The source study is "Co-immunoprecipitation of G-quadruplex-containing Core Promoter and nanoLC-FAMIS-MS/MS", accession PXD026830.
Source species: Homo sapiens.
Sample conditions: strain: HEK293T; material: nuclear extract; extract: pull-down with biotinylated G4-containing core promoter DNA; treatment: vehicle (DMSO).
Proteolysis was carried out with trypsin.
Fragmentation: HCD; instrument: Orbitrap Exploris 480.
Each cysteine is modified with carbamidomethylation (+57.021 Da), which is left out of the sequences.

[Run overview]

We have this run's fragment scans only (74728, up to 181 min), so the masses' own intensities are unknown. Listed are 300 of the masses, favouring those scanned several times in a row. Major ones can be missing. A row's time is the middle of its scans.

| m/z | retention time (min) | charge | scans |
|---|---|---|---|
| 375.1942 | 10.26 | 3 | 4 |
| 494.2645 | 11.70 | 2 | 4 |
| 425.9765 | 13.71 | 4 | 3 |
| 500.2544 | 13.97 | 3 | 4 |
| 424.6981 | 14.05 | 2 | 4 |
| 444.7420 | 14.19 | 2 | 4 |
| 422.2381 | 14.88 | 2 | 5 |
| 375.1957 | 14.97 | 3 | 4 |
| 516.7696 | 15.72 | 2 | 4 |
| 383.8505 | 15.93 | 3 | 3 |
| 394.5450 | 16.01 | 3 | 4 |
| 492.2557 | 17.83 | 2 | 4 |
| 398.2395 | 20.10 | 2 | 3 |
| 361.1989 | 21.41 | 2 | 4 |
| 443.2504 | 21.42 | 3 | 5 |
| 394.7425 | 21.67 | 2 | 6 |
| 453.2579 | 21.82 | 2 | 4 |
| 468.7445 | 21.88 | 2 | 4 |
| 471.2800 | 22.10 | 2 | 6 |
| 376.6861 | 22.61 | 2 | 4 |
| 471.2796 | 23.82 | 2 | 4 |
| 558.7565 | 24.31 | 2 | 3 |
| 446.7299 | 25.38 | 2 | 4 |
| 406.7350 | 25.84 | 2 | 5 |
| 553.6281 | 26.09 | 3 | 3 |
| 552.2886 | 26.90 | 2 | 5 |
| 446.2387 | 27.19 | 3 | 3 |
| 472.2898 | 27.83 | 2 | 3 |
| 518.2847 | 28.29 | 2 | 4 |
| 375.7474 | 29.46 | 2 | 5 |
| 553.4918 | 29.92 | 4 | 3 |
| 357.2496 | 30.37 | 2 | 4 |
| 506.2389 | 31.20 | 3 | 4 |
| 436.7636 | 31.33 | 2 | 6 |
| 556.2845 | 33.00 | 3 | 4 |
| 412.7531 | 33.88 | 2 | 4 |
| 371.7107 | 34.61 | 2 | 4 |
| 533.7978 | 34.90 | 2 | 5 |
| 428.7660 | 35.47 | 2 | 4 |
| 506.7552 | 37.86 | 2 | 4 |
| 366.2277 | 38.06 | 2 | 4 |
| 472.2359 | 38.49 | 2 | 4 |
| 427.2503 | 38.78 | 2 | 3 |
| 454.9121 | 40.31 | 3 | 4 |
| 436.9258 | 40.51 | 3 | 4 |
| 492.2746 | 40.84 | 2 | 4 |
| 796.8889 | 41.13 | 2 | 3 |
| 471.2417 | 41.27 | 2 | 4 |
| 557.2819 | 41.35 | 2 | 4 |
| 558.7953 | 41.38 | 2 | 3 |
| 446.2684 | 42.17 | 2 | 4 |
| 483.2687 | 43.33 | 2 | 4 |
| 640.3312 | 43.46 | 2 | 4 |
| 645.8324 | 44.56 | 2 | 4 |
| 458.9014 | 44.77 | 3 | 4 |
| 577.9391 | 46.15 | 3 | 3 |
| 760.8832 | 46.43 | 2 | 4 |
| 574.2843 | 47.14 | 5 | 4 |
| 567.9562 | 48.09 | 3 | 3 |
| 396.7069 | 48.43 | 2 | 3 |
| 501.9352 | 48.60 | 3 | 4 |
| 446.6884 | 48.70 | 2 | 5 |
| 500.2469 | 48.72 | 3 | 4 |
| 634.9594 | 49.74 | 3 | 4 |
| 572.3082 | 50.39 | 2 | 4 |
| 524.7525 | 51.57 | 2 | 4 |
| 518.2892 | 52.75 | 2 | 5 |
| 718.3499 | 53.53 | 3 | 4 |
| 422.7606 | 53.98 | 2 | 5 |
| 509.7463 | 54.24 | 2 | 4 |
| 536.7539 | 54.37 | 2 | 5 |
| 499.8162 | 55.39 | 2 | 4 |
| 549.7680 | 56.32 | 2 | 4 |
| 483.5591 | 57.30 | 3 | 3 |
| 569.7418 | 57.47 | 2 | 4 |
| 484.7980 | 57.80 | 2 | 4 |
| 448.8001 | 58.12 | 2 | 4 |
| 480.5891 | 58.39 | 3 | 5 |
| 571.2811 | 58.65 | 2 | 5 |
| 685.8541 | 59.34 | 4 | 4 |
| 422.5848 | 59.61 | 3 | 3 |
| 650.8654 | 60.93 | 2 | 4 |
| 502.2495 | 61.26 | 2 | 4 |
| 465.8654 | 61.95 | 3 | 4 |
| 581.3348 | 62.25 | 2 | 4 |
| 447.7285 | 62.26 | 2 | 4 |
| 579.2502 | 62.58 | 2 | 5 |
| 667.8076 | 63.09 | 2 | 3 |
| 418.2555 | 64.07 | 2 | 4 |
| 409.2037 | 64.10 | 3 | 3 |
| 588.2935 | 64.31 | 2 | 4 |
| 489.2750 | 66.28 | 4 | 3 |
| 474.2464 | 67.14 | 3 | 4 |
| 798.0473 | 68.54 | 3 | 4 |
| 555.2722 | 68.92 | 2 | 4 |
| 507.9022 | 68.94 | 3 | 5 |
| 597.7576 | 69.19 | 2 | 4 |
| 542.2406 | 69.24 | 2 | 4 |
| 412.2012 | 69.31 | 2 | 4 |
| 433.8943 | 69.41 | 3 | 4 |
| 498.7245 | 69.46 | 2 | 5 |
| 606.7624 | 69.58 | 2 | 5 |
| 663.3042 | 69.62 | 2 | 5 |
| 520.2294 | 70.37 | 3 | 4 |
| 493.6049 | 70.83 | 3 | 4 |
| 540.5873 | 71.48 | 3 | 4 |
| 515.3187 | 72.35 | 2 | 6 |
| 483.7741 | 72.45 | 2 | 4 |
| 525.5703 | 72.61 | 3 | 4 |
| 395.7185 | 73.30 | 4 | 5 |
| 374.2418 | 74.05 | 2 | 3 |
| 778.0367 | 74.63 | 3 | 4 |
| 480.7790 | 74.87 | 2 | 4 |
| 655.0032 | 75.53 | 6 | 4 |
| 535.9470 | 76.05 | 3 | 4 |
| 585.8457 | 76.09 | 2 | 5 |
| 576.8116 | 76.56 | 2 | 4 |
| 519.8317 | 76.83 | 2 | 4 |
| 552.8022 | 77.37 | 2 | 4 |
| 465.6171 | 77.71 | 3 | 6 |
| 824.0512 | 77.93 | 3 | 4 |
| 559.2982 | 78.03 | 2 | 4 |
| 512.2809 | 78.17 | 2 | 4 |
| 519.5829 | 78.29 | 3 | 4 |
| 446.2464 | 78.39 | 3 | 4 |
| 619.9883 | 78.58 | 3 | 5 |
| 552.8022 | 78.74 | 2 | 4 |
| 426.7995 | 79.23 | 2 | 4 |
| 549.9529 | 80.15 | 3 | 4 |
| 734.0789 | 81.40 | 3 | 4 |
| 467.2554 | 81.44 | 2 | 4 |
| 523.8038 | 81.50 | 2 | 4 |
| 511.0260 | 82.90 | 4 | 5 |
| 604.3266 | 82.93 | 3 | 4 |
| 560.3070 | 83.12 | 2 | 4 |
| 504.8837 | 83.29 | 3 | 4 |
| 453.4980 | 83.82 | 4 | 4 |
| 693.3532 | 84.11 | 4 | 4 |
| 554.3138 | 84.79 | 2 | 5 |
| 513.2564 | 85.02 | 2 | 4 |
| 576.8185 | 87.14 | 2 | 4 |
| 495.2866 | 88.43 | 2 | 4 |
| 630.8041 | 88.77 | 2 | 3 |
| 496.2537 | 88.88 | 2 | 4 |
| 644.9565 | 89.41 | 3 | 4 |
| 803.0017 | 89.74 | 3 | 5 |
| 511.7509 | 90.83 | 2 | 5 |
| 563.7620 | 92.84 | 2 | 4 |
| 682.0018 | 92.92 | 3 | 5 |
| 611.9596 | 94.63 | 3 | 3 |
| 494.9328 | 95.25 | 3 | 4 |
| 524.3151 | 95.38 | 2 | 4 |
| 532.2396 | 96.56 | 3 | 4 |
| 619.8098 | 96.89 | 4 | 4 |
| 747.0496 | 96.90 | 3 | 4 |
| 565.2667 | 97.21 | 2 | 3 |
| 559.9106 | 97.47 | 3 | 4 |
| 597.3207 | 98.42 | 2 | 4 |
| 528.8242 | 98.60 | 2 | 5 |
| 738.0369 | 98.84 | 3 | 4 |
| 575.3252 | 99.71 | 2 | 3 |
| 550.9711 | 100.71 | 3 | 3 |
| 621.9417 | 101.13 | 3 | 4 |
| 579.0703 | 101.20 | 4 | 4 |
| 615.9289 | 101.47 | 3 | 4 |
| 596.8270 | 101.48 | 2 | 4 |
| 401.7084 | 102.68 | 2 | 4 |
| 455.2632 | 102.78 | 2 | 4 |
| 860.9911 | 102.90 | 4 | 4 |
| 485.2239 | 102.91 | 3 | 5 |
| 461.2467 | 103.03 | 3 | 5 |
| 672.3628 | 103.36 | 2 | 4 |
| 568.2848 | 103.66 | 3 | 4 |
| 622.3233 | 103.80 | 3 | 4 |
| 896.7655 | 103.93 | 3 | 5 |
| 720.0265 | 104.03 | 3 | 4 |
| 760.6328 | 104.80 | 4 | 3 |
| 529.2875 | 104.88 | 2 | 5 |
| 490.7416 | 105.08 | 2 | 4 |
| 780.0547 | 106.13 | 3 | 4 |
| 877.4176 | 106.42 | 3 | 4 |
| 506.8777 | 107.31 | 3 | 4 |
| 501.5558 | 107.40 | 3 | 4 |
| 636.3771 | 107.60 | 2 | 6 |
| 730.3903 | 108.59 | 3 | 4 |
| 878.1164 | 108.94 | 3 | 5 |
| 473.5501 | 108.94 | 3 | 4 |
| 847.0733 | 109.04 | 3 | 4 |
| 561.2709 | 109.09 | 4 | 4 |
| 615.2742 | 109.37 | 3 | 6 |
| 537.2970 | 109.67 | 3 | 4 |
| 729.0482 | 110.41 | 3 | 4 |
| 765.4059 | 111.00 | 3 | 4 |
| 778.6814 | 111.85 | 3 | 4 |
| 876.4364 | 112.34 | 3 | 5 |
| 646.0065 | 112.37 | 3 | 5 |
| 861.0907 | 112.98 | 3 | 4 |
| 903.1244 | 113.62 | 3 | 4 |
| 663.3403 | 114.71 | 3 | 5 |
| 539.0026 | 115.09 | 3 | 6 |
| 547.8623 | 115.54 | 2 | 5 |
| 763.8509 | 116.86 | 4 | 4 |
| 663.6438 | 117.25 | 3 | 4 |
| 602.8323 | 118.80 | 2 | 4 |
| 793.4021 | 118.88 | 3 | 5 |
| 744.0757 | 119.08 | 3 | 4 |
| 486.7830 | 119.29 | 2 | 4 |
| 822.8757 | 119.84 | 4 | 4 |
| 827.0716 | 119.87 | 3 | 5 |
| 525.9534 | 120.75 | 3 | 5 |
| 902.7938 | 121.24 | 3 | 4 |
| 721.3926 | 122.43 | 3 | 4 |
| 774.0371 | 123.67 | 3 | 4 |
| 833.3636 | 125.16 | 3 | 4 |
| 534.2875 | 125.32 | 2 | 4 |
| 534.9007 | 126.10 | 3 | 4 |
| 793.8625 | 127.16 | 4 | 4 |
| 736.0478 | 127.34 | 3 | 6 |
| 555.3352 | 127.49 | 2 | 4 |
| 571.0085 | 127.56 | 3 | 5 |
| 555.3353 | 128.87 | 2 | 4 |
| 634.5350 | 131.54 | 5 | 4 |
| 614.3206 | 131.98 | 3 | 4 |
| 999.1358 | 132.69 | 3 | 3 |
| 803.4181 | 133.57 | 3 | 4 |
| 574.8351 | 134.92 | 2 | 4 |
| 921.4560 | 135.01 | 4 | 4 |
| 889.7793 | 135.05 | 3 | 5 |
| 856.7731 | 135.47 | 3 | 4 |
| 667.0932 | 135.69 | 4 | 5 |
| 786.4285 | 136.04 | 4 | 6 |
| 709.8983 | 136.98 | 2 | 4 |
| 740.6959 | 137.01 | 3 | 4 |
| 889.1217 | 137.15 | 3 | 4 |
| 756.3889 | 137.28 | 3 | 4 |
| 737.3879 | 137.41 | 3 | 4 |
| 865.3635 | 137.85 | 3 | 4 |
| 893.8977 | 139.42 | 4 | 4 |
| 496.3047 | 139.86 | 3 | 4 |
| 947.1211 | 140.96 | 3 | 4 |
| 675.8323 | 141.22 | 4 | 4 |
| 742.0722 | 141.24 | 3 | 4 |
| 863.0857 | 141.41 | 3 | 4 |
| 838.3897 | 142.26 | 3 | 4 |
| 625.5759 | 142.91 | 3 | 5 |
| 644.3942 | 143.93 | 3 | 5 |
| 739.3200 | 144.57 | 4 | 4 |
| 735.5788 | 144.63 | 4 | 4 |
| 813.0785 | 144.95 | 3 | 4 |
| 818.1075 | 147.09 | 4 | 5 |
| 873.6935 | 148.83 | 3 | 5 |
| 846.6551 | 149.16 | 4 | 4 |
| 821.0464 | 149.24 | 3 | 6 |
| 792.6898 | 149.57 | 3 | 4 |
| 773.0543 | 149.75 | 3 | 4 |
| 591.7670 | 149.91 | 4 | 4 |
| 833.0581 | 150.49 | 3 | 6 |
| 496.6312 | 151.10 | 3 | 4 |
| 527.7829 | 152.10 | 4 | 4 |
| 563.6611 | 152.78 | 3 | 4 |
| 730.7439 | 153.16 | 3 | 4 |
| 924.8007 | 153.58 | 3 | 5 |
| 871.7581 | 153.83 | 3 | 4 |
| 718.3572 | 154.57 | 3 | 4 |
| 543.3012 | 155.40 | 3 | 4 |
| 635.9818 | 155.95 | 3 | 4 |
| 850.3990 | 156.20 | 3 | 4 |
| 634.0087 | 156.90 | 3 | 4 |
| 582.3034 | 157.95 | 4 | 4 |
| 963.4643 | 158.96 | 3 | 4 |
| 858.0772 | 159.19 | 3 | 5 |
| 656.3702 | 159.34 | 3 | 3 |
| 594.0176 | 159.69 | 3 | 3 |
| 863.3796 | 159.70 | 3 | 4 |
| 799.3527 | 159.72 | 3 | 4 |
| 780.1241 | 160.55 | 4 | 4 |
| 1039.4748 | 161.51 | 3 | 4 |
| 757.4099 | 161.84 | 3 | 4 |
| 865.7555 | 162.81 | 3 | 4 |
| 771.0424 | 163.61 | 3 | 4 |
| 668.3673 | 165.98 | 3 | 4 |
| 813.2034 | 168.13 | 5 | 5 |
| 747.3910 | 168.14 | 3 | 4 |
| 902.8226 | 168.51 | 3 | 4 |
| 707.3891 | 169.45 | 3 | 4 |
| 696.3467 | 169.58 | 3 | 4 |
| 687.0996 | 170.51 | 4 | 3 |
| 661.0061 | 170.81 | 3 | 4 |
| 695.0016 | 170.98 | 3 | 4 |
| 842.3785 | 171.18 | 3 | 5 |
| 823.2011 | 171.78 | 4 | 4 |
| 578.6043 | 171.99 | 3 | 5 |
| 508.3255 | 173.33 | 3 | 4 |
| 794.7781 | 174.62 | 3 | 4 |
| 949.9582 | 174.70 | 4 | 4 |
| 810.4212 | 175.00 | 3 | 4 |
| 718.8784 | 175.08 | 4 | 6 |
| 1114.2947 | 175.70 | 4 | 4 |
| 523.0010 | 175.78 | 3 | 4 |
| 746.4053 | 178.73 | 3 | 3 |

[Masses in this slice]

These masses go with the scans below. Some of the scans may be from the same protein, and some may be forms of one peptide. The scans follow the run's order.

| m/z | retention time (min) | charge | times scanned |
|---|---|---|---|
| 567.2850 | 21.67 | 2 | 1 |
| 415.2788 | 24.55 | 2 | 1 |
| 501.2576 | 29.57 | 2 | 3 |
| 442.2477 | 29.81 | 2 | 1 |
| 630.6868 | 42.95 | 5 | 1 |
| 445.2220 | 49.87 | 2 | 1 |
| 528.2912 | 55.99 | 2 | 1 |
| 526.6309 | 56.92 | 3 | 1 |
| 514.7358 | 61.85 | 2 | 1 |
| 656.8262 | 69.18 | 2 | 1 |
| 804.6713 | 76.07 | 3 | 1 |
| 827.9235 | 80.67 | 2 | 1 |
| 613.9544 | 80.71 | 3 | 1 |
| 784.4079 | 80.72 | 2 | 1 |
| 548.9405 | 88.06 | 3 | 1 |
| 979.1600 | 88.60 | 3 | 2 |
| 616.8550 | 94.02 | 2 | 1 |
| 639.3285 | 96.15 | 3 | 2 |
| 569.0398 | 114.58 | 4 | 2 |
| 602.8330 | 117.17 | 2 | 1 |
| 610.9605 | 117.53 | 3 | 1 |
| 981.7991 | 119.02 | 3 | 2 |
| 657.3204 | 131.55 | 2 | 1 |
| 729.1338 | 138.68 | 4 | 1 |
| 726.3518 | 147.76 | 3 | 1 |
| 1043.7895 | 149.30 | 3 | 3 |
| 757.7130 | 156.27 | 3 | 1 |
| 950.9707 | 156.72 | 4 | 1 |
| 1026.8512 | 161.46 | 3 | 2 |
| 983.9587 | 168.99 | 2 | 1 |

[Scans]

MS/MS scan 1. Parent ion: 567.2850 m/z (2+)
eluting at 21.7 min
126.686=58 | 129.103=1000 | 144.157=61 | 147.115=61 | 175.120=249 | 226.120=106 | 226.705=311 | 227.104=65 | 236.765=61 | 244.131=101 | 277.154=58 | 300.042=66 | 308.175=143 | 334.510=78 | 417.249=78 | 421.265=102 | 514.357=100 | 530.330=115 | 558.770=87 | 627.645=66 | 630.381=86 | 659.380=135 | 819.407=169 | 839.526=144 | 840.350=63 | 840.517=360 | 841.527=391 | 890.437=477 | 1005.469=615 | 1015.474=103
Putative peptide: KDACELIER
Match confidence: 0.99
Could also be: none in contention
Source protein: Translation machinery-associated protein 16 (TMA16, Q96EY4)
What each peak is: y1 175.120 | b2-H2O 226.120 | b2-NH3 227.104 | b2 244.131 | y3 417.249 | y4 530.330 | p-NH3++ 558.770 | y5 659.380 | y6 819.407 | y7 890.437 | y8 1005.469

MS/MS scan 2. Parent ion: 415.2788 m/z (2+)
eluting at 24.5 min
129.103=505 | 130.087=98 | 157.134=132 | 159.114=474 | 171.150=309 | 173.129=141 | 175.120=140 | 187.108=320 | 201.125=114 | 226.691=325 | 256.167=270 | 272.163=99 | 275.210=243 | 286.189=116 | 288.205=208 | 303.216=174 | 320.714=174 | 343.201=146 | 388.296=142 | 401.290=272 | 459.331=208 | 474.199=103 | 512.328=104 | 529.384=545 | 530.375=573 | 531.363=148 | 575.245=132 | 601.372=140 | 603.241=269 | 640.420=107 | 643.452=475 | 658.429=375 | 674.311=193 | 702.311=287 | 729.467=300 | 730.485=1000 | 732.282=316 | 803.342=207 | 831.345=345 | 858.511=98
Putative peptide: not identified

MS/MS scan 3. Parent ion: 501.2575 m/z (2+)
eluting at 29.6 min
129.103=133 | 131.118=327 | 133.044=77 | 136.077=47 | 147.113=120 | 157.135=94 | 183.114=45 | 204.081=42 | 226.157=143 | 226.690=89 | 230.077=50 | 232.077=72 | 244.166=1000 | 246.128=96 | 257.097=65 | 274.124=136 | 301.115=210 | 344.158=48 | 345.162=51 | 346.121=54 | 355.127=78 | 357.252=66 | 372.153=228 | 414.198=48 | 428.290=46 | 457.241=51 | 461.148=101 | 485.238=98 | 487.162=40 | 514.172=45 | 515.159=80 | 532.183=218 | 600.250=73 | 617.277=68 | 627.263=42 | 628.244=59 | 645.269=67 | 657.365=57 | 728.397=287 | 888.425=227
Putative peptide: ICANDAIPK
Match confidence: 0.99
Could also be: none in contention
Source protein: Translation machinery-associated protein 16 (TMA16, Q96EY4)
What each peak is: y1-H2O 129.103 | immonium C(cam) 133.044 | y1 147.113 | internal CA-CO 204.081 | y2-H2O 226.157 | internal ND 230.077 | internal CA 232.077 | y2 244.166 | a2 246.128 | b2 274.124 | internal AND 301.115 | b3 345.162 | internal CAN 346.121 | y3 357.252 | internal ANDA 372.153 | internal NDAI 414.198 | y4 428.290 | internal CAND 461.148 | a6 617.277 | b6-H2O 627.263 | b6-NH3 628.244 | b6 645.269 | y6 657.365 | y7 728.397 | y8 888.425

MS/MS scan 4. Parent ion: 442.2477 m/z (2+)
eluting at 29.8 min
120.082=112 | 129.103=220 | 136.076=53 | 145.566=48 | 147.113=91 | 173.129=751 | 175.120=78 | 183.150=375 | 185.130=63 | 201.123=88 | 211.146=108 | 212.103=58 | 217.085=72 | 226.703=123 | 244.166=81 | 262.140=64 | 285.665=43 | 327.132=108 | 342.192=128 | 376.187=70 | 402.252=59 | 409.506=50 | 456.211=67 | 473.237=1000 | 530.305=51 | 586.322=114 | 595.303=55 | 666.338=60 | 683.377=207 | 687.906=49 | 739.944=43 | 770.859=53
Putative peptide: SLPLPNDK
Match confidence: 0.99
Could also be: none in contention
Source protein: U3 small nucleolar RNA-associated protein 4 homolog (UTP4, Q969X6)
What each peak is: y1-H2O 129.103 | y1 147.113 | a2 173.129 | internal LP-CO 183.150 | b2 201.123 | internal LP 211.146 | internal PN 212.103 | y2 262.140 | internal PND 327.132 | y6++ 342.192 | y3 376.187 | y4-NH3 456.211 | y4 473.237 | y5 586.322 | y6 683.377

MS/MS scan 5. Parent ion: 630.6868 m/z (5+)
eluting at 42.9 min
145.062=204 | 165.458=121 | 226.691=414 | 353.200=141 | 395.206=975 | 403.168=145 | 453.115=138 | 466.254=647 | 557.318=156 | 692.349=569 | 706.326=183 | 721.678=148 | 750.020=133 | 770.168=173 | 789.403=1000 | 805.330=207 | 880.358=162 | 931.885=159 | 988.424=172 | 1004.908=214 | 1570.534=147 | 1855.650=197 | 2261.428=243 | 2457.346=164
Putative peptide: GSDTDSEHSAAGSPPCHSPELLQPPEPGHR
Match confidence: 0.60
Could also be: none in contention
Source protein: Transcription factor Sp8 (SP8, Q8IXZ3), if the peptide is right
What each peak is: b2 145.062 | y7++ 395.206 | y4 466.254 | y6 692.349 | y20+++ 721.678 | y7 789.403

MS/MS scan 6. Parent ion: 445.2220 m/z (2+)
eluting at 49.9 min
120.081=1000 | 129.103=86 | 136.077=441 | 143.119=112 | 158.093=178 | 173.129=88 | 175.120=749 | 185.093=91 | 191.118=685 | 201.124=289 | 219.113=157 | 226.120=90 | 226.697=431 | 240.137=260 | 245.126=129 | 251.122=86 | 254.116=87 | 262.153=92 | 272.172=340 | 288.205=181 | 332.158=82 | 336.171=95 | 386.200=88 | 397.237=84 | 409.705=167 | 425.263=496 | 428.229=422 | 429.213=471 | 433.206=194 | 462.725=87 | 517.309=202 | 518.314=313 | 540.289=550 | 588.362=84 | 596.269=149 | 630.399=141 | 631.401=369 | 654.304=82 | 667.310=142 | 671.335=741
Putative peptide: AFMDHIR
Match confidence: 0.99
Could also be: none in contention
Source protein: COUP transcription factor 2 (NR2F2, P24468) (or a close relative)
What each peak is: immonium F 120.081 | y1-NH3 158.093 | y1 175.120 | a2 191.118 | b2 219.113 | y2 288.205 | y5++ 336.171 | y6++ 409.705 | y3 425.263 | y4 540.289 | y5-NH3 654.304 | y5 671.335

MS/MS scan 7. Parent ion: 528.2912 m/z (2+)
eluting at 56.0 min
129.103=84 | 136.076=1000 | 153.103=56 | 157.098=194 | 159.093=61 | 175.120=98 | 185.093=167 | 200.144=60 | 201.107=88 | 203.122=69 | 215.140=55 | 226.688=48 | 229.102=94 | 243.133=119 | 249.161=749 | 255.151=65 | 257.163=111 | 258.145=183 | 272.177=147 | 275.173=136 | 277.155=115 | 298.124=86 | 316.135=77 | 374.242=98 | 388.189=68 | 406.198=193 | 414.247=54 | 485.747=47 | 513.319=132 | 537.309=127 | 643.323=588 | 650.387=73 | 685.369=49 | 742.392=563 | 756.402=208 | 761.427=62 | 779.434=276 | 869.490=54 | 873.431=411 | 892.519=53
Putative peptide: YIEIYVQK
Match confidence: 0.99
Could also be: none in contention
Source protein: Clathrin heavy chain 1 (CLTC, Q00610) (or a close relative)
What each peak is: y1-H2O 129.103 | immonium Y 136.076 | internal IE-CO 215.140 | internal IE 243.133 | a2 249.161 | y2-H2O 257.163 | y2-NH3 258.145 | y2 275.173 | b2 277.155 | y3 374.242 | b3-H2O 388.189 | b3 406.198 | y4 537.309 | y5 650.387 | y6-H2O 761.427 | y6 779.434 | y7 892.519

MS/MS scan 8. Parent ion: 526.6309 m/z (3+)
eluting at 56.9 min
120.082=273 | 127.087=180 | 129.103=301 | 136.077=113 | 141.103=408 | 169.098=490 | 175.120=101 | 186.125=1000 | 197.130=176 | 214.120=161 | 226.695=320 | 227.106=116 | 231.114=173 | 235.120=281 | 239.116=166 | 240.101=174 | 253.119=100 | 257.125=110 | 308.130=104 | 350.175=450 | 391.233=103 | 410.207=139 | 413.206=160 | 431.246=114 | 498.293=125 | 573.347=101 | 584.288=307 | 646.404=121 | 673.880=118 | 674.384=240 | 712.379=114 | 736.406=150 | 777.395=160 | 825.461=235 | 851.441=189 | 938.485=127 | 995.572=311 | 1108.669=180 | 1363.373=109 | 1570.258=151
Putative peptide: NVQQIGILKPHPAY
Match confidence: 0.99
Could also be: none in contention
Source protein: DNA-directed RNA polymerase, mitochondrial (POLRMT, O00411)
What each peak is: immonium Y 136.077 | internal PA-CO 141.103 | internal PA 169.098 | a2 186.125 | b2 214.120 | internal PH 235.120 | y2 253.119 | internal QQ 257.125 | y3 350.175 | y9++ 498.293 | y5 584.288 | y12-NH3++ 674.384 | y6 712.379 | b7-NH3 736.406 | y7 825.461 | y9 995.572 | y10 1108.669

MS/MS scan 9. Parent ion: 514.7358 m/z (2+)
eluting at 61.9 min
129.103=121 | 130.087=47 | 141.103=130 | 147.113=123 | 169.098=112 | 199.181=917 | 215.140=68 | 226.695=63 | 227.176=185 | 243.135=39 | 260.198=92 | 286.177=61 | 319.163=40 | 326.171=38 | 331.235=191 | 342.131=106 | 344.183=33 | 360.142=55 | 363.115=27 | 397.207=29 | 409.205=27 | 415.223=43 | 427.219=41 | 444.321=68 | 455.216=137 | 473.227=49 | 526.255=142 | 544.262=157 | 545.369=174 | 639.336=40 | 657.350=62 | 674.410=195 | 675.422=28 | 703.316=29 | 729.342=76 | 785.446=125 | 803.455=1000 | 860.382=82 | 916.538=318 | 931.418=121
Putative peptide: PAMCIHGDK
Match confidence: 0.90
Could also be: none in contention
Source protein: Probable ATP-dependent RNA helicase DDX17 (DDX17, Q92841)
What each peak is: y1-H2O 129.103 | y1-NH3 130.087 | a2 141.103 | y1 147.113 | b2 169.098 | y3 319.163 | y6 729.342 | y7 860.382 | y8 931.418

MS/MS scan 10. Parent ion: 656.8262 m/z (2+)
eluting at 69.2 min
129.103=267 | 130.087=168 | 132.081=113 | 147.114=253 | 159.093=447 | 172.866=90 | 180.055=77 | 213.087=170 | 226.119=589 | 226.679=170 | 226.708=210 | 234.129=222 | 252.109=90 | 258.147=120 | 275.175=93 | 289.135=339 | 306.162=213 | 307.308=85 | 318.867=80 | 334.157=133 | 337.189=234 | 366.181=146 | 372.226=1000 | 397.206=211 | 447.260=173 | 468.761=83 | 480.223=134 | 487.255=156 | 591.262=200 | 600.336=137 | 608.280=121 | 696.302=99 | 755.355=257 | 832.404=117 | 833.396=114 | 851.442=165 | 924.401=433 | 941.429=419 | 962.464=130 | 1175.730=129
Putative peptide: WFQNHLDPQK
Match confidence: 0.99
Could also be: none in contention
Source protein: Translation machinery-associated protein 16 (TMA16, Q96EY4)
What each peak is: y1-H2O 129.103 | y1-NH3 130.087 | y1 147.114 | immonium W 159.093 | internal DP 213.087 | internal PQ 226.119 | internal NH 252.109 | y2-NH3 258.147 | y2 275.175 | a2 306.162 | b2 334.157 | internal HLD 366.181 | y3 372.226 | internal NHLD 480.223 | y4 487.255 | y5 600.336 | b5-NH3 696.302 | y7 851.442 | b7-NH3 924.401 | b7 941.429 | y8-NH3 962.464

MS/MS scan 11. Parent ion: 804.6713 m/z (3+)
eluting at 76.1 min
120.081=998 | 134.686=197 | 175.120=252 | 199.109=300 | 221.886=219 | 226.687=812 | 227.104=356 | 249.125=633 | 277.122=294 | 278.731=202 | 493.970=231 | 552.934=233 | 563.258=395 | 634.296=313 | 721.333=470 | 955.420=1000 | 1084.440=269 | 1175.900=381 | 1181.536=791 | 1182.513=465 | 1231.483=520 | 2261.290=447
Putative peptide: FEGDASHETQEPESFSAWSDR
Match confidence: 0.90
Could also be: none in contention
Source protein: NF-kappa-B inhibitor-like protein 1 (NFKBIL1, Q9UBC1)
What each peak is: immonium F 120.081 | y1 175.120 | internal EP-CO 199.109 | internal EP 227.104 | a2 249.125 | b2 277.122 | y4 563.258 | y5 634.296 | y6 721.333 | y8 955.420 | b10-H2O 1084.440 | y10 1181.536 | b11 1231.483

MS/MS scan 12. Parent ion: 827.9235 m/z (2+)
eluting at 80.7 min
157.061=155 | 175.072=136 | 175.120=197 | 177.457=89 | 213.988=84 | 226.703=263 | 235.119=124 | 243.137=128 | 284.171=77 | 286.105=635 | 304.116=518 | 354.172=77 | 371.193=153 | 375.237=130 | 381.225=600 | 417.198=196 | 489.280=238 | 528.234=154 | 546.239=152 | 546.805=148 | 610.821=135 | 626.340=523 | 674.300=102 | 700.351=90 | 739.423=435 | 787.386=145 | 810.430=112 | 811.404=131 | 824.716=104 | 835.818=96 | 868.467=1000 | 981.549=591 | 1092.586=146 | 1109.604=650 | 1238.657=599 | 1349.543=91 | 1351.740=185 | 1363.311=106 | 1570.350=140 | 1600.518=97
Putative peptide: SSELEQIELHNSIR
Match confidence: 0.99
Could also be: none in contention
Source protein: Translation machinery-associated protein 16 (TMA16, Q96EY4)
What each peak is: b2-H2O 157.061 | b2 175.072 | y1 175.120 | internal EL 243.137 | b3-H2O 286.105 | b3 304.116 | internal LEQ 371.193 | y3 375.237 | b4 417.198 | y4 489.280 | b5-H2O 528.234 | b5 546.239 | y10-H2O++ 610.821 | y5 626.340 | b6 674.300 | y6 739.423 | b7 787.386 | y7 868.467 | y8 981.549 | y9-NH3 1092.586 | y9 1109.604 | y10 1238.657 | y11 1351.740

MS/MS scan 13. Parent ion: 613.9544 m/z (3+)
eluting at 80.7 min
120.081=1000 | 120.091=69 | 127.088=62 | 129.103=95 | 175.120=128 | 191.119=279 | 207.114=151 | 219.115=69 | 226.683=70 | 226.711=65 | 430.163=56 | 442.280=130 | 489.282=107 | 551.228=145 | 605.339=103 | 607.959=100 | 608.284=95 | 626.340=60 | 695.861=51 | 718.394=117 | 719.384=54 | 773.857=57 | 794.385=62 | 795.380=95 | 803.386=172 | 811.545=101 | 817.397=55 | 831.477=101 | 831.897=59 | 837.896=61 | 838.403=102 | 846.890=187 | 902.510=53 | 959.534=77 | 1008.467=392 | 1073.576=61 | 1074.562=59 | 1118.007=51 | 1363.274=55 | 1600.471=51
Putative peptide: FSSELEQIELHNSIR with a calcium ion in place of two protons (+37.947 Da) (unlocalised)
Match confidence: 0.40
Could also be: none in contention
Source protein: Translation machinery-associated protein 16 (TMA16, Q96EY4), if the peptide is right
What each peak is: immonium F 120.081 | y1 175.120 | a2 207.114 | y4 489.282 | p-H2O+++ 607.959 | p-NH3+++ 608.284 | y5 626.340 | y13-H2O++ 794.385 | y13++ 803.386 | y14-H2O++ 837.896 | y14-H2O++ isotope 838.403

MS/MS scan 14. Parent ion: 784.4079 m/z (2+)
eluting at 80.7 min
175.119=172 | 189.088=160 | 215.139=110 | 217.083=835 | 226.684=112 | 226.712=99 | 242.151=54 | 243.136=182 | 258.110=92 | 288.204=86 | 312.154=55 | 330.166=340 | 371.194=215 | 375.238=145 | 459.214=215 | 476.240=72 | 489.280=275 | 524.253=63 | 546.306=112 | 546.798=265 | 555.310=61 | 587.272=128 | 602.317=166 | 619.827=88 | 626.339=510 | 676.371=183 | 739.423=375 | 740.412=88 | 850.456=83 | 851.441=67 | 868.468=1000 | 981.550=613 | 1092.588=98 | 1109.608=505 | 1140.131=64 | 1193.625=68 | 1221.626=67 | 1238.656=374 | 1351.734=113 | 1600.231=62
Relative to scan 12, the neutral mass is about 87.03 Da lighter. The peaks in common include that scan's y4, y5, y6, y7, y8, y9, y10 and y11. Moved by the same mass: scan 12's b3 to 217.083 (b2 here), b4 to 330.166 (b3 here), b5 to 459.214 (b4 here), b6 to 587.272 (b5 here).
Putative peptide: SELEQIELHNSIR
Match confidence: 0.99
Could also be: none in contention
Source protein: Translation machinery-associated protein 16 (TMA16, Q96EY4)
What each peak is: y1 175.119 | a2 189.088 | internal EL-CO 215.139 | b2 217.083 | internal QI 242.151 | internal EL 243.136 | internal EQ 258.110 | y2 288.204 | b3-H2O 312.154 | b3 330.166 | internal LEQ 371.194 | y3 375.238 | b4 459.214 | y4 489.280 | y9-H2O++ 546.306 | y9-NH3++ 546.798 | y9++ 555.310 | b5 587.272 | y10++ 619.827 | y5 626.339 | y11++ 676.371 | y6 739.423 | y7-H2O 850.456 | y7-NH3 851.441 | y7 868.468 | y8 981.550 | y9-NH3 1092.588 | y9 1109.608 | y10-NH3 1221.626 | y10 1238.656 | y11 1351.734

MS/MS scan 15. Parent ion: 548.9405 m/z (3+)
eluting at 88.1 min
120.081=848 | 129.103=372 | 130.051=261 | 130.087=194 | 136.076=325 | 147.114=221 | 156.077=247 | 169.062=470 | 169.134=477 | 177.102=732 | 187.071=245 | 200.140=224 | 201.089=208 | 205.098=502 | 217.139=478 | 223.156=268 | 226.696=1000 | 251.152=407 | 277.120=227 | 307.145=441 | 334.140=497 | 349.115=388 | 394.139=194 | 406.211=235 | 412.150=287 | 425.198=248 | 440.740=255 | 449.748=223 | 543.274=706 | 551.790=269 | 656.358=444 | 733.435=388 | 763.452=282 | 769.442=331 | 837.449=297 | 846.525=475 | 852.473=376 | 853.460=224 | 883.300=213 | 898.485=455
Putative peptide: EGENIGFEIIHVCK
Match confidence: 0.99
Could also be: none in contention
Source protein: DNA topoisomerase 3-alpha (TOP3A, Q13472)
What each peak is: immonium F 120.081 | y1-H2O 129.103 | y1-NH3 130.087 | y1 147.114 | b2-H2O 169.062 | b2 187.071 | y2 307.145 | internal GFE 334.140 | y3 406.211 | b4-H2O 412.150 | y7-H2O++ 440.740 | y7++ 449.748 | y4 543.274 | y9++ 551.790 | y5 656.358 | y6 769.442 | y7 898.485

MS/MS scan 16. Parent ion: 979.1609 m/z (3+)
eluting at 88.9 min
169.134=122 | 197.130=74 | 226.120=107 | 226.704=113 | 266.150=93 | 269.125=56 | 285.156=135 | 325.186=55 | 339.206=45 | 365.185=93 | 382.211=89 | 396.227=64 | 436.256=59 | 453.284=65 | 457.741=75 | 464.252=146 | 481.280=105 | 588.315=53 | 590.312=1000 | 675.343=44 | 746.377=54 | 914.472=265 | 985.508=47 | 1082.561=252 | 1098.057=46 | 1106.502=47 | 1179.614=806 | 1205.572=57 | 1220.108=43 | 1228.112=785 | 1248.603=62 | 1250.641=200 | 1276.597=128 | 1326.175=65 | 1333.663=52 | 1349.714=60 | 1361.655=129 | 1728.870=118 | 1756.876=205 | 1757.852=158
Putative peptide: no peptide assigned

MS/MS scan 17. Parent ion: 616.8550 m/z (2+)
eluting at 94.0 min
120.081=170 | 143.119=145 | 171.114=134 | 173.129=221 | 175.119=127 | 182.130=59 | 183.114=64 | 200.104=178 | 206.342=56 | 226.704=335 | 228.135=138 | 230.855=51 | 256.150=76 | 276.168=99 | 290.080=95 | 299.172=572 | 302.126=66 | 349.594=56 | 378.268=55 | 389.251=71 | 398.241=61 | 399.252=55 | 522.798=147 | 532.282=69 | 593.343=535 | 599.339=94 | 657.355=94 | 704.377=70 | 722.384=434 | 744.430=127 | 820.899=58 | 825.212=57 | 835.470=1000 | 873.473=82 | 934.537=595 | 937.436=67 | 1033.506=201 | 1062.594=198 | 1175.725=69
Putative peptide: VAQVLEGFITR
Match confidence: 0.99
Could also be: none in contention
Source protein: DNA-directed RNA polymerase, mitochondrial (POLRMT, O00411)
What each peak is: immonium F 120.081 | a2 143.119 | b2 171.114 | y1 175.119 | internal AQ 200.104 | internal QV 228.135 | y2 276.168 | b3 299.172 | y3 389.251 | b4 398.241 | y9-H2O++ 522.798 | y5 593.343 | y6-H2O 704.377 | y6 722.384 | y7 835.470 | y8 934.537 | y9 1062.594

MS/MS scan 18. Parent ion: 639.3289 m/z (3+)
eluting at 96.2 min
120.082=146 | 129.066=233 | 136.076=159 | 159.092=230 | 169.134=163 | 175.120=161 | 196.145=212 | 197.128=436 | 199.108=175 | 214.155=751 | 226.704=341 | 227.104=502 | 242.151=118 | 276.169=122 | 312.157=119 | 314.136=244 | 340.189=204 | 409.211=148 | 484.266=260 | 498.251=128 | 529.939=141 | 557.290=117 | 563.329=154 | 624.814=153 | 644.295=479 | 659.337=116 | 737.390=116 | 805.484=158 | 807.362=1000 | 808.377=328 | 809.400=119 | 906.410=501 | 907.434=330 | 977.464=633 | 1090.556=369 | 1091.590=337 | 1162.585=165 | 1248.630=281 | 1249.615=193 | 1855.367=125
Putative peptide: QISPELSALAVYCHATR
Match confidence: 0.99
Could also be: none in contention
Source protein: 1-phosphatidylinositol 4,5-bisphosphate phosphodiesterase delta-3 (PLCD3, Q8N3E9)
What each peak is: immonium Y 136.076 | y1 175.120 | internal PE-CO 199.108 | a2 214.155 | internal PE 227.104 | b2 242.151 | y2 276.169 | b3-NH3 312.157 | y5-NH3++ 314.136 | internal PEL 340.189 | b4-NH3 409.211 | y4 484.266 | y14+++ 529.939 | y11++ 624.814 | y5 644.295 | b7-H2O 737.390 | y6 807.362 | b8-NH3 809.400 | y8 977.464 | y9 1090.556 | y11 1248.630

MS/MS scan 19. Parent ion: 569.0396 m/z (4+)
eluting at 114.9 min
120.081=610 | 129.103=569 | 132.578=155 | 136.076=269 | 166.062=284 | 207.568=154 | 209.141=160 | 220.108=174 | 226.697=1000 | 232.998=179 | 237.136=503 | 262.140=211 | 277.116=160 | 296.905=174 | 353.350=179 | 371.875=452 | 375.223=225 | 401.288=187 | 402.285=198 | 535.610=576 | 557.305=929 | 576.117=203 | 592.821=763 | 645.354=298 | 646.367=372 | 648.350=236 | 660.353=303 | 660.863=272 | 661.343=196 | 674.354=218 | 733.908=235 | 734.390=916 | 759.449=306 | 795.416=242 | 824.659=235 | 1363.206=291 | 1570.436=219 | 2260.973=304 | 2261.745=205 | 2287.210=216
Putative peptide: RPMHILLHDAYMFCIIDK
Match confidence: 0.90
Could also be: none in contention
Source protein: U3 small nucleolar RNA-associated protein 4 homolog (UTP4, Q969X6)
What each peak is: immonium F 120.081 | y1-H2O 129.103 | immonium Y 136.076 | b2-NH3 237.136 | y2 262.140 | b9+++ 371.875 | y3 375.223 | b9++ 557.305 | b10++ 592.821 | y5 648.350 | b11++ 674.354 | y6 795.416

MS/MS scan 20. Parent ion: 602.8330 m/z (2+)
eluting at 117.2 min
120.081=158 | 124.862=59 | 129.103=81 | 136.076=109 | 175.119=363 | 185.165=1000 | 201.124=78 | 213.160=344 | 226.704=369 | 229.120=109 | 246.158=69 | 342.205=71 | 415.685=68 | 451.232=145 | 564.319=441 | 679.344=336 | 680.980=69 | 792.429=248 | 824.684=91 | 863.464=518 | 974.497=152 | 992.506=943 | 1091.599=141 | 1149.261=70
Putative peptide: LVEALDLFER
Match confidence: 0.99
Could also be: none in contention
Source protein: Pentatricopeptide repeat-containing protein 1, mitochondrial (PTCD1, O75127)
What each peak is: immonium F 120.081 | y1 175.119 | a2 185.165 | internal VE-CO 201.124 | b2 213.160 | internal VE 229.120 | b3 342.205 | y3 451.232 | y4 564.319 | y5 679.344 | y6 792.429 | y7 863.464 | y8-H2O 974.497 | y8 992.506

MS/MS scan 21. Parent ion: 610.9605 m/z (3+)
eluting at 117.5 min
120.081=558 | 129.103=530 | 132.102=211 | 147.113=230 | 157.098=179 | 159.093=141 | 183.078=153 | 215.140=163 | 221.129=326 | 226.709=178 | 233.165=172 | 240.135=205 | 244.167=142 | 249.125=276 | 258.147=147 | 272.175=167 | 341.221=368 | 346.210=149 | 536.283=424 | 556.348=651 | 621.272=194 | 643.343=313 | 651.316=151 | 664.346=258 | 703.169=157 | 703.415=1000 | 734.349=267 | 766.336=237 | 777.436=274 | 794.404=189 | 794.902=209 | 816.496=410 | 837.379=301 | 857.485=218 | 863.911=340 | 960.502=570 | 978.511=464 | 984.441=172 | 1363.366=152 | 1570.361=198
Putative peptide: NENQLIIFADDTYPR with a sodium ion in place of a proton (+21.982 Da) (unlocalised)
Match confidence: 0.90
Could also be: none in contention
Source protein: Splicing factor 3B subunit 3 (SF3B3, Q15393)
What each peak is: immonium F 120.081 | y2 272.175 | y4 536.283 | b5 621.272 | y5 651.316 | b6 734.349 | y6 766.336 | y7 837.379 | y8 984.441

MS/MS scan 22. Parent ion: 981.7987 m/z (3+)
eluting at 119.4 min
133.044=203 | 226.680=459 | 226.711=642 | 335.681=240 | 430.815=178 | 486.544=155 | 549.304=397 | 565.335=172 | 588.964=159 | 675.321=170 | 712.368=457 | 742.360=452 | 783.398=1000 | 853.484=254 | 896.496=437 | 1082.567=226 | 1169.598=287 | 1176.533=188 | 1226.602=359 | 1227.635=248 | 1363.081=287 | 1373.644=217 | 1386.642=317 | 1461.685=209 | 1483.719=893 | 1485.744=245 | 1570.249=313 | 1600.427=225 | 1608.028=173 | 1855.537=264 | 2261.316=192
Putative peptide: TKGPENIICSCISPCGSWIAYSTVSR
Match confidence: 0.90
Could also be: none in contention
Source protein: U3 small nucleolar RNA-associated protein 4 homolog (UTP4, Q969X6)
What each peak is: immonium C(cam) 133.044 | y5 549.304 | y6 712.368 | y13++ 742.360 | y7 783.398 | b8 853.484 | y8 896.496 | y9 1082.567 | y10 1169.598 | y11 1226.602 | b12 1373.644 | y12 1386.642 | y13 1483.719

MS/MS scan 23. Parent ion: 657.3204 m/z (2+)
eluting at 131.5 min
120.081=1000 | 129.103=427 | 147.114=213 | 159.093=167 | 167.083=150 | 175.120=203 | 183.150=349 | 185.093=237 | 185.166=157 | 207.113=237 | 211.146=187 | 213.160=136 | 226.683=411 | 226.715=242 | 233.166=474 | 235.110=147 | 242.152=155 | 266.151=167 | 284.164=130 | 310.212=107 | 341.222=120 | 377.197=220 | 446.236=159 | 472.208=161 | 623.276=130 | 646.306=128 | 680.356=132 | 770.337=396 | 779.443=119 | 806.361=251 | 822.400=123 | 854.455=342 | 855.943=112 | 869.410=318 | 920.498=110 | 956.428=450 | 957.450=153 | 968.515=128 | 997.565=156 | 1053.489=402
Putative peptide: FLPSVFMDAMR
Match confidence: 0.95
Could also be: none in contention
Source protein: DnaJ homolog subfamily C member 13 (DNAJC13, O75165)
What each peak is: immonium F 120.081 | y1 175.120 | a2 233.166 | internal PSV-H2O 266.151 | internal PSV 284.164 | y3 377.197 | y5 623.276 | y6 770.337 | y7 869.410 | y8 956.428 | y9 1053.489

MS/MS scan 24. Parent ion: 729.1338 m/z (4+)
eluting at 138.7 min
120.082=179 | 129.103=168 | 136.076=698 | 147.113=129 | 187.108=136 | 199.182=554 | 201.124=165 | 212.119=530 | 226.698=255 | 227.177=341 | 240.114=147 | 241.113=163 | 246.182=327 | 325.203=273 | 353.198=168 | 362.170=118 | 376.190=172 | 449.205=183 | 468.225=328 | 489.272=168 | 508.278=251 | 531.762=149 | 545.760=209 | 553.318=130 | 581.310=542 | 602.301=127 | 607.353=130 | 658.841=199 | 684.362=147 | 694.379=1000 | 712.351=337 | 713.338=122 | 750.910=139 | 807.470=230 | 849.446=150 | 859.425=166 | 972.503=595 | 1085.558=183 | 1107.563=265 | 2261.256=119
Putative peptide: ILSLSWHPSGTHIAAGSIDYISVFDVK
Match confidence: 0.90
Could also be: none in contention
Source protein: U3 small nucleolar RNA-associated protein 4 homolog (UTP4, Q969X6)
What each peak is: immonium F 120.082 | y1-H2O 129.103 | immonium Y 136.076 | y1 147.113 | internal SV 187.108 | a2 199.182 | internal LS 201.124 | b2 227.177 | y2 246.182 | internal VFD 362.170 | internal SVFD 449.205 | y4 508.278 | b11-H2O++ 581.310 | y5 607.353 | b12++ 658.841 | y6 694.379 | b14++ 750.910 | y7 807.470 | b17-H2O++ 849.446 | b19++ 972.503 | y9 1085.558 | y21++ 1107.563

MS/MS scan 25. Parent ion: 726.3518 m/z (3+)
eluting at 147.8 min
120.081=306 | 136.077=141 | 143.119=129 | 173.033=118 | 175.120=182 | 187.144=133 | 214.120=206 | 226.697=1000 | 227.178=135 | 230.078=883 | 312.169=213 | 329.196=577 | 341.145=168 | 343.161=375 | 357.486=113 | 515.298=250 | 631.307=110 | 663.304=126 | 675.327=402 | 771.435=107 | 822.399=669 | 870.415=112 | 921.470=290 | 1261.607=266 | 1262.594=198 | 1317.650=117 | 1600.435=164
Putative peptide: DNLFGGVVNPNEVFCSVPGR
Match confidence: 0.90
Could also be: none in contention
Source protein: Transcription factor AP-2-alpha (TFAP2A, P05549)
What each peak is: immonium F 120.081 | y1 175.120 | internal VN 214.120 | b2 230.078 | y3-NH3 312.169 | y3 329.196 | internal PNE 341.145 | b3 343.161 | y5 515.298 | y11++ 631.307 | y6 675.327 | y7 822.399 | y8 921.470 | y11 1261.607

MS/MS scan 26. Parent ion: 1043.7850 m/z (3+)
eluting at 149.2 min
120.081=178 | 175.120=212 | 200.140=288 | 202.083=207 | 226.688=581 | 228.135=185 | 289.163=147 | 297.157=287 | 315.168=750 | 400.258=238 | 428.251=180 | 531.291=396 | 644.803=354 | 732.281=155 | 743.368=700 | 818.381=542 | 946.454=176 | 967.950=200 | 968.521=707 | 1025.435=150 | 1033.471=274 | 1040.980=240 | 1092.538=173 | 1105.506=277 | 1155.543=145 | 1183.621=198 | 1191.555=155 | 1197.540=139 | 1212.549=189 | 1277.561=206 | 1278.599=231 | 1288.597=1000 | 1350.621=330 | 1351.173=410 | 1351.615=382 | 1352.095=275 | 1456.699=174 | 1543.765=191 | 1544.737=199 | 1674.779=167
Putative peptide: EQQCGFFQWVDENTAPGTSGAPSWTGDR isolated at M+1
Match confidence: 0.80
Could also be: EQQCGFFQWVDEN(deam)TAPGTSGAPSWTGDR (prob. 0.10)
The extra dalton could be deamidation or an isotope peak.
Source protein: DNA topoisomerase 3-alpha (TOP3A, Q13472)
What each peak is, assuming the first: immonium F 120.081 | y1 175.120 | y13++ 644.803 | b6-H2O 732.281 | y7 818.381 | y9 946.454 | b8 1025.435 | y10 1033.471 | y12 1191.555 | y13 1288.597

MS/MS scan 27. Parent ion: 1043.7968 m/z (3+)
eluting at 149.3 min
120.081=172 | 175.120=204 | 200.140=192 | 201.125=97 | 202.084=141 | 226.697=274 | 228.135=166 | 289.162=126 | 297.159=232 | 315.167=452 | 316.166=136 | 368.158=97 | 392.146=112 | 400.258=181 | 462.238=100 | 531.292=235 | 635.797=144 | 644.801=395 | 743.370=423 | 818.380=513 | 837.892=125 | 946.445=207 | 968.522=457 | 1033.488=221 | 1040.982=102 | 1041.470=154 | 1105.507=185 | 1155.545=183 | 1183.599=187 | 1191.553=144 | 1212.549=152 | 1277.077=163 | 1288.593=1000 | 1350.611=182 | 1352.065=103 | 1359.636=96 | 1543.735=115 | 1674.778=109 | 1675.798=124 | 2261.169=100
Putative peptide: EQQCGFFQWVDENTAPGTSGAPSWTGDR isolated at M+1
Match confidence: 0.85
Could also be: none in contention
Source protein: DNA topoisomerase 3-alpha (TOP3A, Q13472)
What each peak is: immonium F 120.081 | y1 175.120 | b3-H2O 368.158 | y13-H2O++ 635.797 | y13++ 644.801 | y7 818.380 | y9 946.445 | y10 1033.488 | y12 1191.553 | y13 1288.593 | y14 1359.636

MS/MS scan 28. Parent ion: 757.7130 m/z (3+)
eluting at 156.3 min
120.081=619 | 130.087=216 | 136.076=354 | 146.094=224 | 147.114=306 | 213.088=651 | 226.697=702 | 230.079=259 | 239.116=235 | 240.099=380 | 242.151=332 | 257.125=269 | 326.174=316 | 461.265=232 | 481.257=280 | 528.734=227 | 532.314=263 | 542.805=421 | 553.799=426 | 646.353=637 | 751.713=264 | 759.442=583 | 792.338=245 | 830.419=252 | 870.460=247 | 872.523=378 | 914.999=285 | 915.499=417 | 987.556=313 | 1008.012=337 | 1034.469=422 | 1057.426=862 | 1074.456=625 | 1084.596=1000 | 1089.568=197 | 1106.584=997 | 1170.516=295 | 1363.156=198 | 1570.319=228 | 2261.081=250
Putative peptide: QQFEGYGLEIPDILNASNLK plus a sodium ion in place of a proton (+21.982 Da), site not determined
Match confidence: 0.90
Could also be: none in contention
Source protein: Translation machinery-associated protein 16 (TMA16, Q96EY4)
What each peak is: immonium F 120.081 | y1-NH3 130.087 | immonium Y 136.076 | y1 147.114 | internal PD 213.088 | b2-H2O 239.116 | b2-NH3 240.099 | b2 257.125 | internal IPD 326.174 | y5 532.314 | y10++ 542.805 | y6 646.353 | p-H2O+++ 751.713 | y7 759.442 | b7-H2O 792.338 | y8 872.523 | y9 987.556 | y18++ 1008.012 | b9-NH3 1057.426 | b9 1074.456 | y10 1084.596 | b10-NH3 1170.516

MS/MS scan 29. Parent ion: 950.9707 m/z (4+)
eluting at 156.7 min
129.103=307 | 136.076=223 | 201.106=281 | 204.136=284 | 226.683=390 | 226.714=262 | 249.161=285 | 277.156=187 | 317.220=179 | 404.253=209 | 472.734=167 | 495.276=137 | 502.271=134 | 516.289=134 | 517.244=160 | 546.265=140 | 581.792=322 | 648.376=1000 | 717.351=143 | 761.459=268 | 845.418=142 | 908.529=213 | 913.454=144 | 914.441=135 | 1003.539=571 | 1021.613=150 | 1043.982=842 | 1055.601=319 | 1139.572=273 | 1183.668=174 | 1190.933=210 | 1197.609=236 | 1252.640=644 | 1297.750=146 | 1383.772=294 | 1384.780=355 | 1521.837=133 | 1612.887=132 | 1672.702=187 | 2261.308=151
Putative peptide: MPPTQPTHGQFALTN(deam)GDPLNCHSYLSGYISLLLR isolated at M+1
Match confidence: 0.55
Could also be: none in contention
Source protein: COUP transcription factor 2 (NR2F2, P24468), if the peptide is right
What each peak is: immonium Y 136.076 | a2 201.106 | y17++ 1003.539 | y9 1021.613 | y21++ 1197.609 | y11 1297.750 | y12 1384.780 | y13 1521.837

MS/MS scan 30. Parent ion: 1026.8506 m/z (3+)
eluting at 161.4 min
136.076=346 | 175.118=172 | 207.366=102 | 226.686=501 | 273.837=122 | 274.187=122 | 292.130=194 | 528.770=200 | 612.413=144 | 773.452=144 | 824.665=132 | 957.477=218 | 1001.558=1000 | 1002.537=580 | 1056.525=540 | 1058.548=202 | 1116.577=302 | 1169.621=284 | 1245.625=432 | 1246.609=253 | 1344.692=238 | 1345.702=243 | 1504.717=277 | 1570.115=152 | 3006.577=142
Putative peptide: LFNHTACLVLYQLCVEDPMATVVEVR isolated at M+1
Match confidence: 0.90
Could also be: none in contention
Source protein: DNA topoisomerase 3-alpha (TOP3A, Q13472)
What each peak is: immonium Y 136.076 | y1 175.118 | y2 274.187 | internal YQ 292.130 | b9++ 528.770 | y7 773.452 | b8 957.477 | y9 1001.558 | b9 1056.525 | y10 1116.577 | b10 1169.621 | y11 1245.625 | y12 1344.692 | y12 isotope 1345.702 | y13 1504.717

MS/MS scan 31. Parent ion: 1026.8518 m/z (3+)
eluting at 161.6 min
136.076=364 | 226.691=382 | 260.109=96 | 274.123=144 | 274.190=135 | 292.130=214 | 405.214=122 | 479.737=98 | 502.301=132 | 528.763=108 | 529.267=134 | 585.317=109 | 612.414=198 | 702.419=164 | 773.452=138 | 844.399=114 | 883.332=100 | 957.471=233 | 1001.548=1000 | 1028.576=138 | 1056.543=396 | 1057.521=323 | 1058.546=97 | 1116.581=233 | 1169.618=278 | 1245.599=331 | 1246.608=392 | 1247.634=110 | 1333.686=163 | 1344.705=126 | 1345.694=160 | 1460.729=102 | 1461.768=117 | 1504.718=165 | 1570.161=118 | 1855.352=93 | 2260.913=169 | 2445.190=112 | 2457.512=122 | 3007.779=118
Putative peptide: LFNHTACLVLYQLCVEDPMATVVEVR isolated at M+1
Match confidence: 0.99
Could also be: none in contention
Source protein: DNA topoisomerase 3-alpha (TOP3A, Q13472)
What each peak is: immonium Y 136.076 | internal CV 260.109 | internal CL 274.123 | y2 274.190 | internal YQ 292.130 | internal LYQ 405.214 | y4 502.301 | b9++ 528.763 | b9++ isotope 529.267 | b10++ 585.317 | y6 702.419 | y7 773.452 | b8 957.471 | y9 1001.548 | b9 1056.543 | y10 1116.581 | b10 1169.618 | y11 1245.599 | y11 isotope 1246.608 | y12 1344.705 | b12 1460.729 | y13 1504.718

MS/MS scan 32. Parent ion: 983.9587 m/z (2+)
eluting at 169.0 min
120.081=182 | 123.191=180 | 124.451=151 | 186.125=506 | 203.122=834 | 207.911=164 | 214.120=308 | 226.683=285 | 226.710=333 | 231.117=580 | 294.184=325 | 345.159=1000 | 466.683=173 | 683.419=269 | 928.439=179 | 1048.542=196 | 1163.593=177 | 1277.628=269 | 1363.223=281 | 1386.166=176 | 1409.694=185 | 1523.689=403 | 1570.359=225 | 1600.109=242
Putative peptide: MVNVDMNDMYAYLLFK
Match confidence: 0.99
Could also be: none in contention
Source protein: 1-phosphatidylinositol 4,5-bisphosphate phosphodiesterase delta-3 (PLCD3, Q8N3E9)
What each peak is: immonium F 120.081 | internal VN-CO 186.125 | a2 203.122 | internal VN 214.120 | b2 231.117 | y2 294.184 | b3 345.159 | y5 683.419 | y8 1048.542 | y9 1163.593 | y10 1277.628 | y12 1523.689

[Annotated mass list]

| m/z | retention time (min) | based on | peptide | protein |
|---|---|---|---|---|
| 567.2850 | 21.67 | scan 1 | KDACELIER | TMA16 |
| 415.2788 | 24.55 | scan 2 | unknown | - |
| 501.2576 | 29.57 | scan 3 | ICANDAIPK | TMA16 |
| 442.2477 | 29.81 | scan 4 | SLPLPNDK | UTP4 |
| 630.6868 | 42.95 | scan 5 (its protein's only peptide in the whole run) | GSDTDSEHSAAGSPPCHSPELLQPPEPGHR (uncertain) | SP8, if the peptide is right (rests on one peptide) |
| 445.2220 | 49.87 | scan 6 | AFMDHIR | NR2F2 (or a close relative) |
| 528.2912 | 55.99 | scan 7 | YIEIYVQK | CLTC (or a close relative) |
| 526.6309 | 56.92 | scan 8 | NVQQIGILKPHPAY | POLRMT |
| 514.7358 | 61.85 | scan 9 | PAMCIHGDK | DDX17 |
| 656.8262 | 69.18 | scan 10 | WFQNHLDPQK | TMA16 |
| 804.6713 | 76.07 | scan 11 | FEGDASHETQEPESFSAWSDR | NFKBIL1 |
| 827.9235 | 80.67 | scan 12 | SSELEQIELHNSIR | TMA16 |
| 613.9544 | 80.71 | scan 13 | FSSELEQIELHNSIR with a calcium ion in place of two protons (+37.947 Da) (unlocalised) (only a guess) | TMA16, if the peptide is right |
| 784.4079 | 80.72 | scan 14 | SELEQIELHNSIR | TMA16 |
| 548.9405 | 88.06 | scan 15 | EGENIGFEIIHVCK | TOP3A |
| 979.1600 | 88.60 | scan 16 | unknown | - |
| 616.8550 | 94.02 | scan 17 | VAQVLEGFITR | POLRMT |
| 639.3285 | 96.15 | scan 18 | QISPELSALAVYCHATR | PLCD3 |
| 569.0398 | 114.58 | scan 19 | RPMHILLHDAYMFCIIDK | UTP4 |
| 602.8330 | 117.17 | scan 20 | LVEALDLFER | PTCD1 |
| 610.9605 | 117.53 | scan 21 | NENQLIIFADDTYPR with a sodium ion in place of a proton (+21.982 Da); the site is not settled | SF3B3 |
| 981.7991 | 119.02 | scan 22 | TKGPENIICSCISPCGSWIAYSTVSR | UTP4 |
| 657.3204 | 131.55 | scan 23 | FLPSVFMDAMR | DNAJC13 |
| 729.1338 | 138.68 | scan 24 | ILSLSWHPSGTHIAAGSIDYISVFDVK | UTP4 |
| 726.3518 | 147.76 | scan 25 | DNLFGGVVNPNEVFCSVPGR | TFAP2A |
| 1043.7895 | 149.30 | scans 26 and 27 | EQQCGFFQWVDENTAPGTSGAPSWTGDR isolated at M+1 | TOP3A |
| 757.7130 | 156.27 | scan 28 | QQFEGYGLEIPDILNASNLK with a sodium ion in place of a proton (+21.982 Da); the site is not settled | TMA16 |
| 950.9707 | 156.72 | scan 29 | MPPTQPTHGQFALTN(deam)GDPLNCHSYLSGYISLLLR isolated at M+1 (uncertain) | NR2F2, if the peptide is right |
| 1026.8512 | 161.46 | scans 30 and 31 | LFNHTACLVLYQLCVEDPMATVVEVR isolated at M+1 | TOP3A |
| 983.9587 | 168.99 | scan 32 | MVNVDMNDMYAYLLFK | PLCD3 |

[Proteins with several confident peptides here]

- Scans 1, 3, 10, 12, 14 and 28: 6 peptides of Translation machinery-associated protein 16 (TMA16, Q96EY4). These scans cover residues 57-66, 72-80, 86-99, 122-141 and 161-169 of its 203 residues. Scan 13 may belong here too.
- Scans 4, 19, 22 and 24: 4 peptides of U3 small nucleolar RNA-associated protein 4 homolog (UTP4, Q969X6). These scans cover residues 148-174, 387-412 and 592-617 of its 686 residues.
- Scans 8 and 17: 2 peptides of DNA-directed RNA polymerase, mitochondrial (POLRMT, O00411). These scans cover residues 614-627 and 977-987 of its 1230 residues.
- Scans 15, 26, 27, 30 and 31: 3 peptides of DNA topoisomerase 3-alpha (TOP3A, Q13472). These scans cover residues 152-165, 290-315 and 927-954 of its 1001 residues.
- Scans 18 and 32: 2 peptides of 1-phosphatidylinositol 4,5-bisphosphate phosphodiesterase delta-3 (PLCD3, Q8N3E9). These scans cover residues 213-228 and 523-539 of its 789 residues.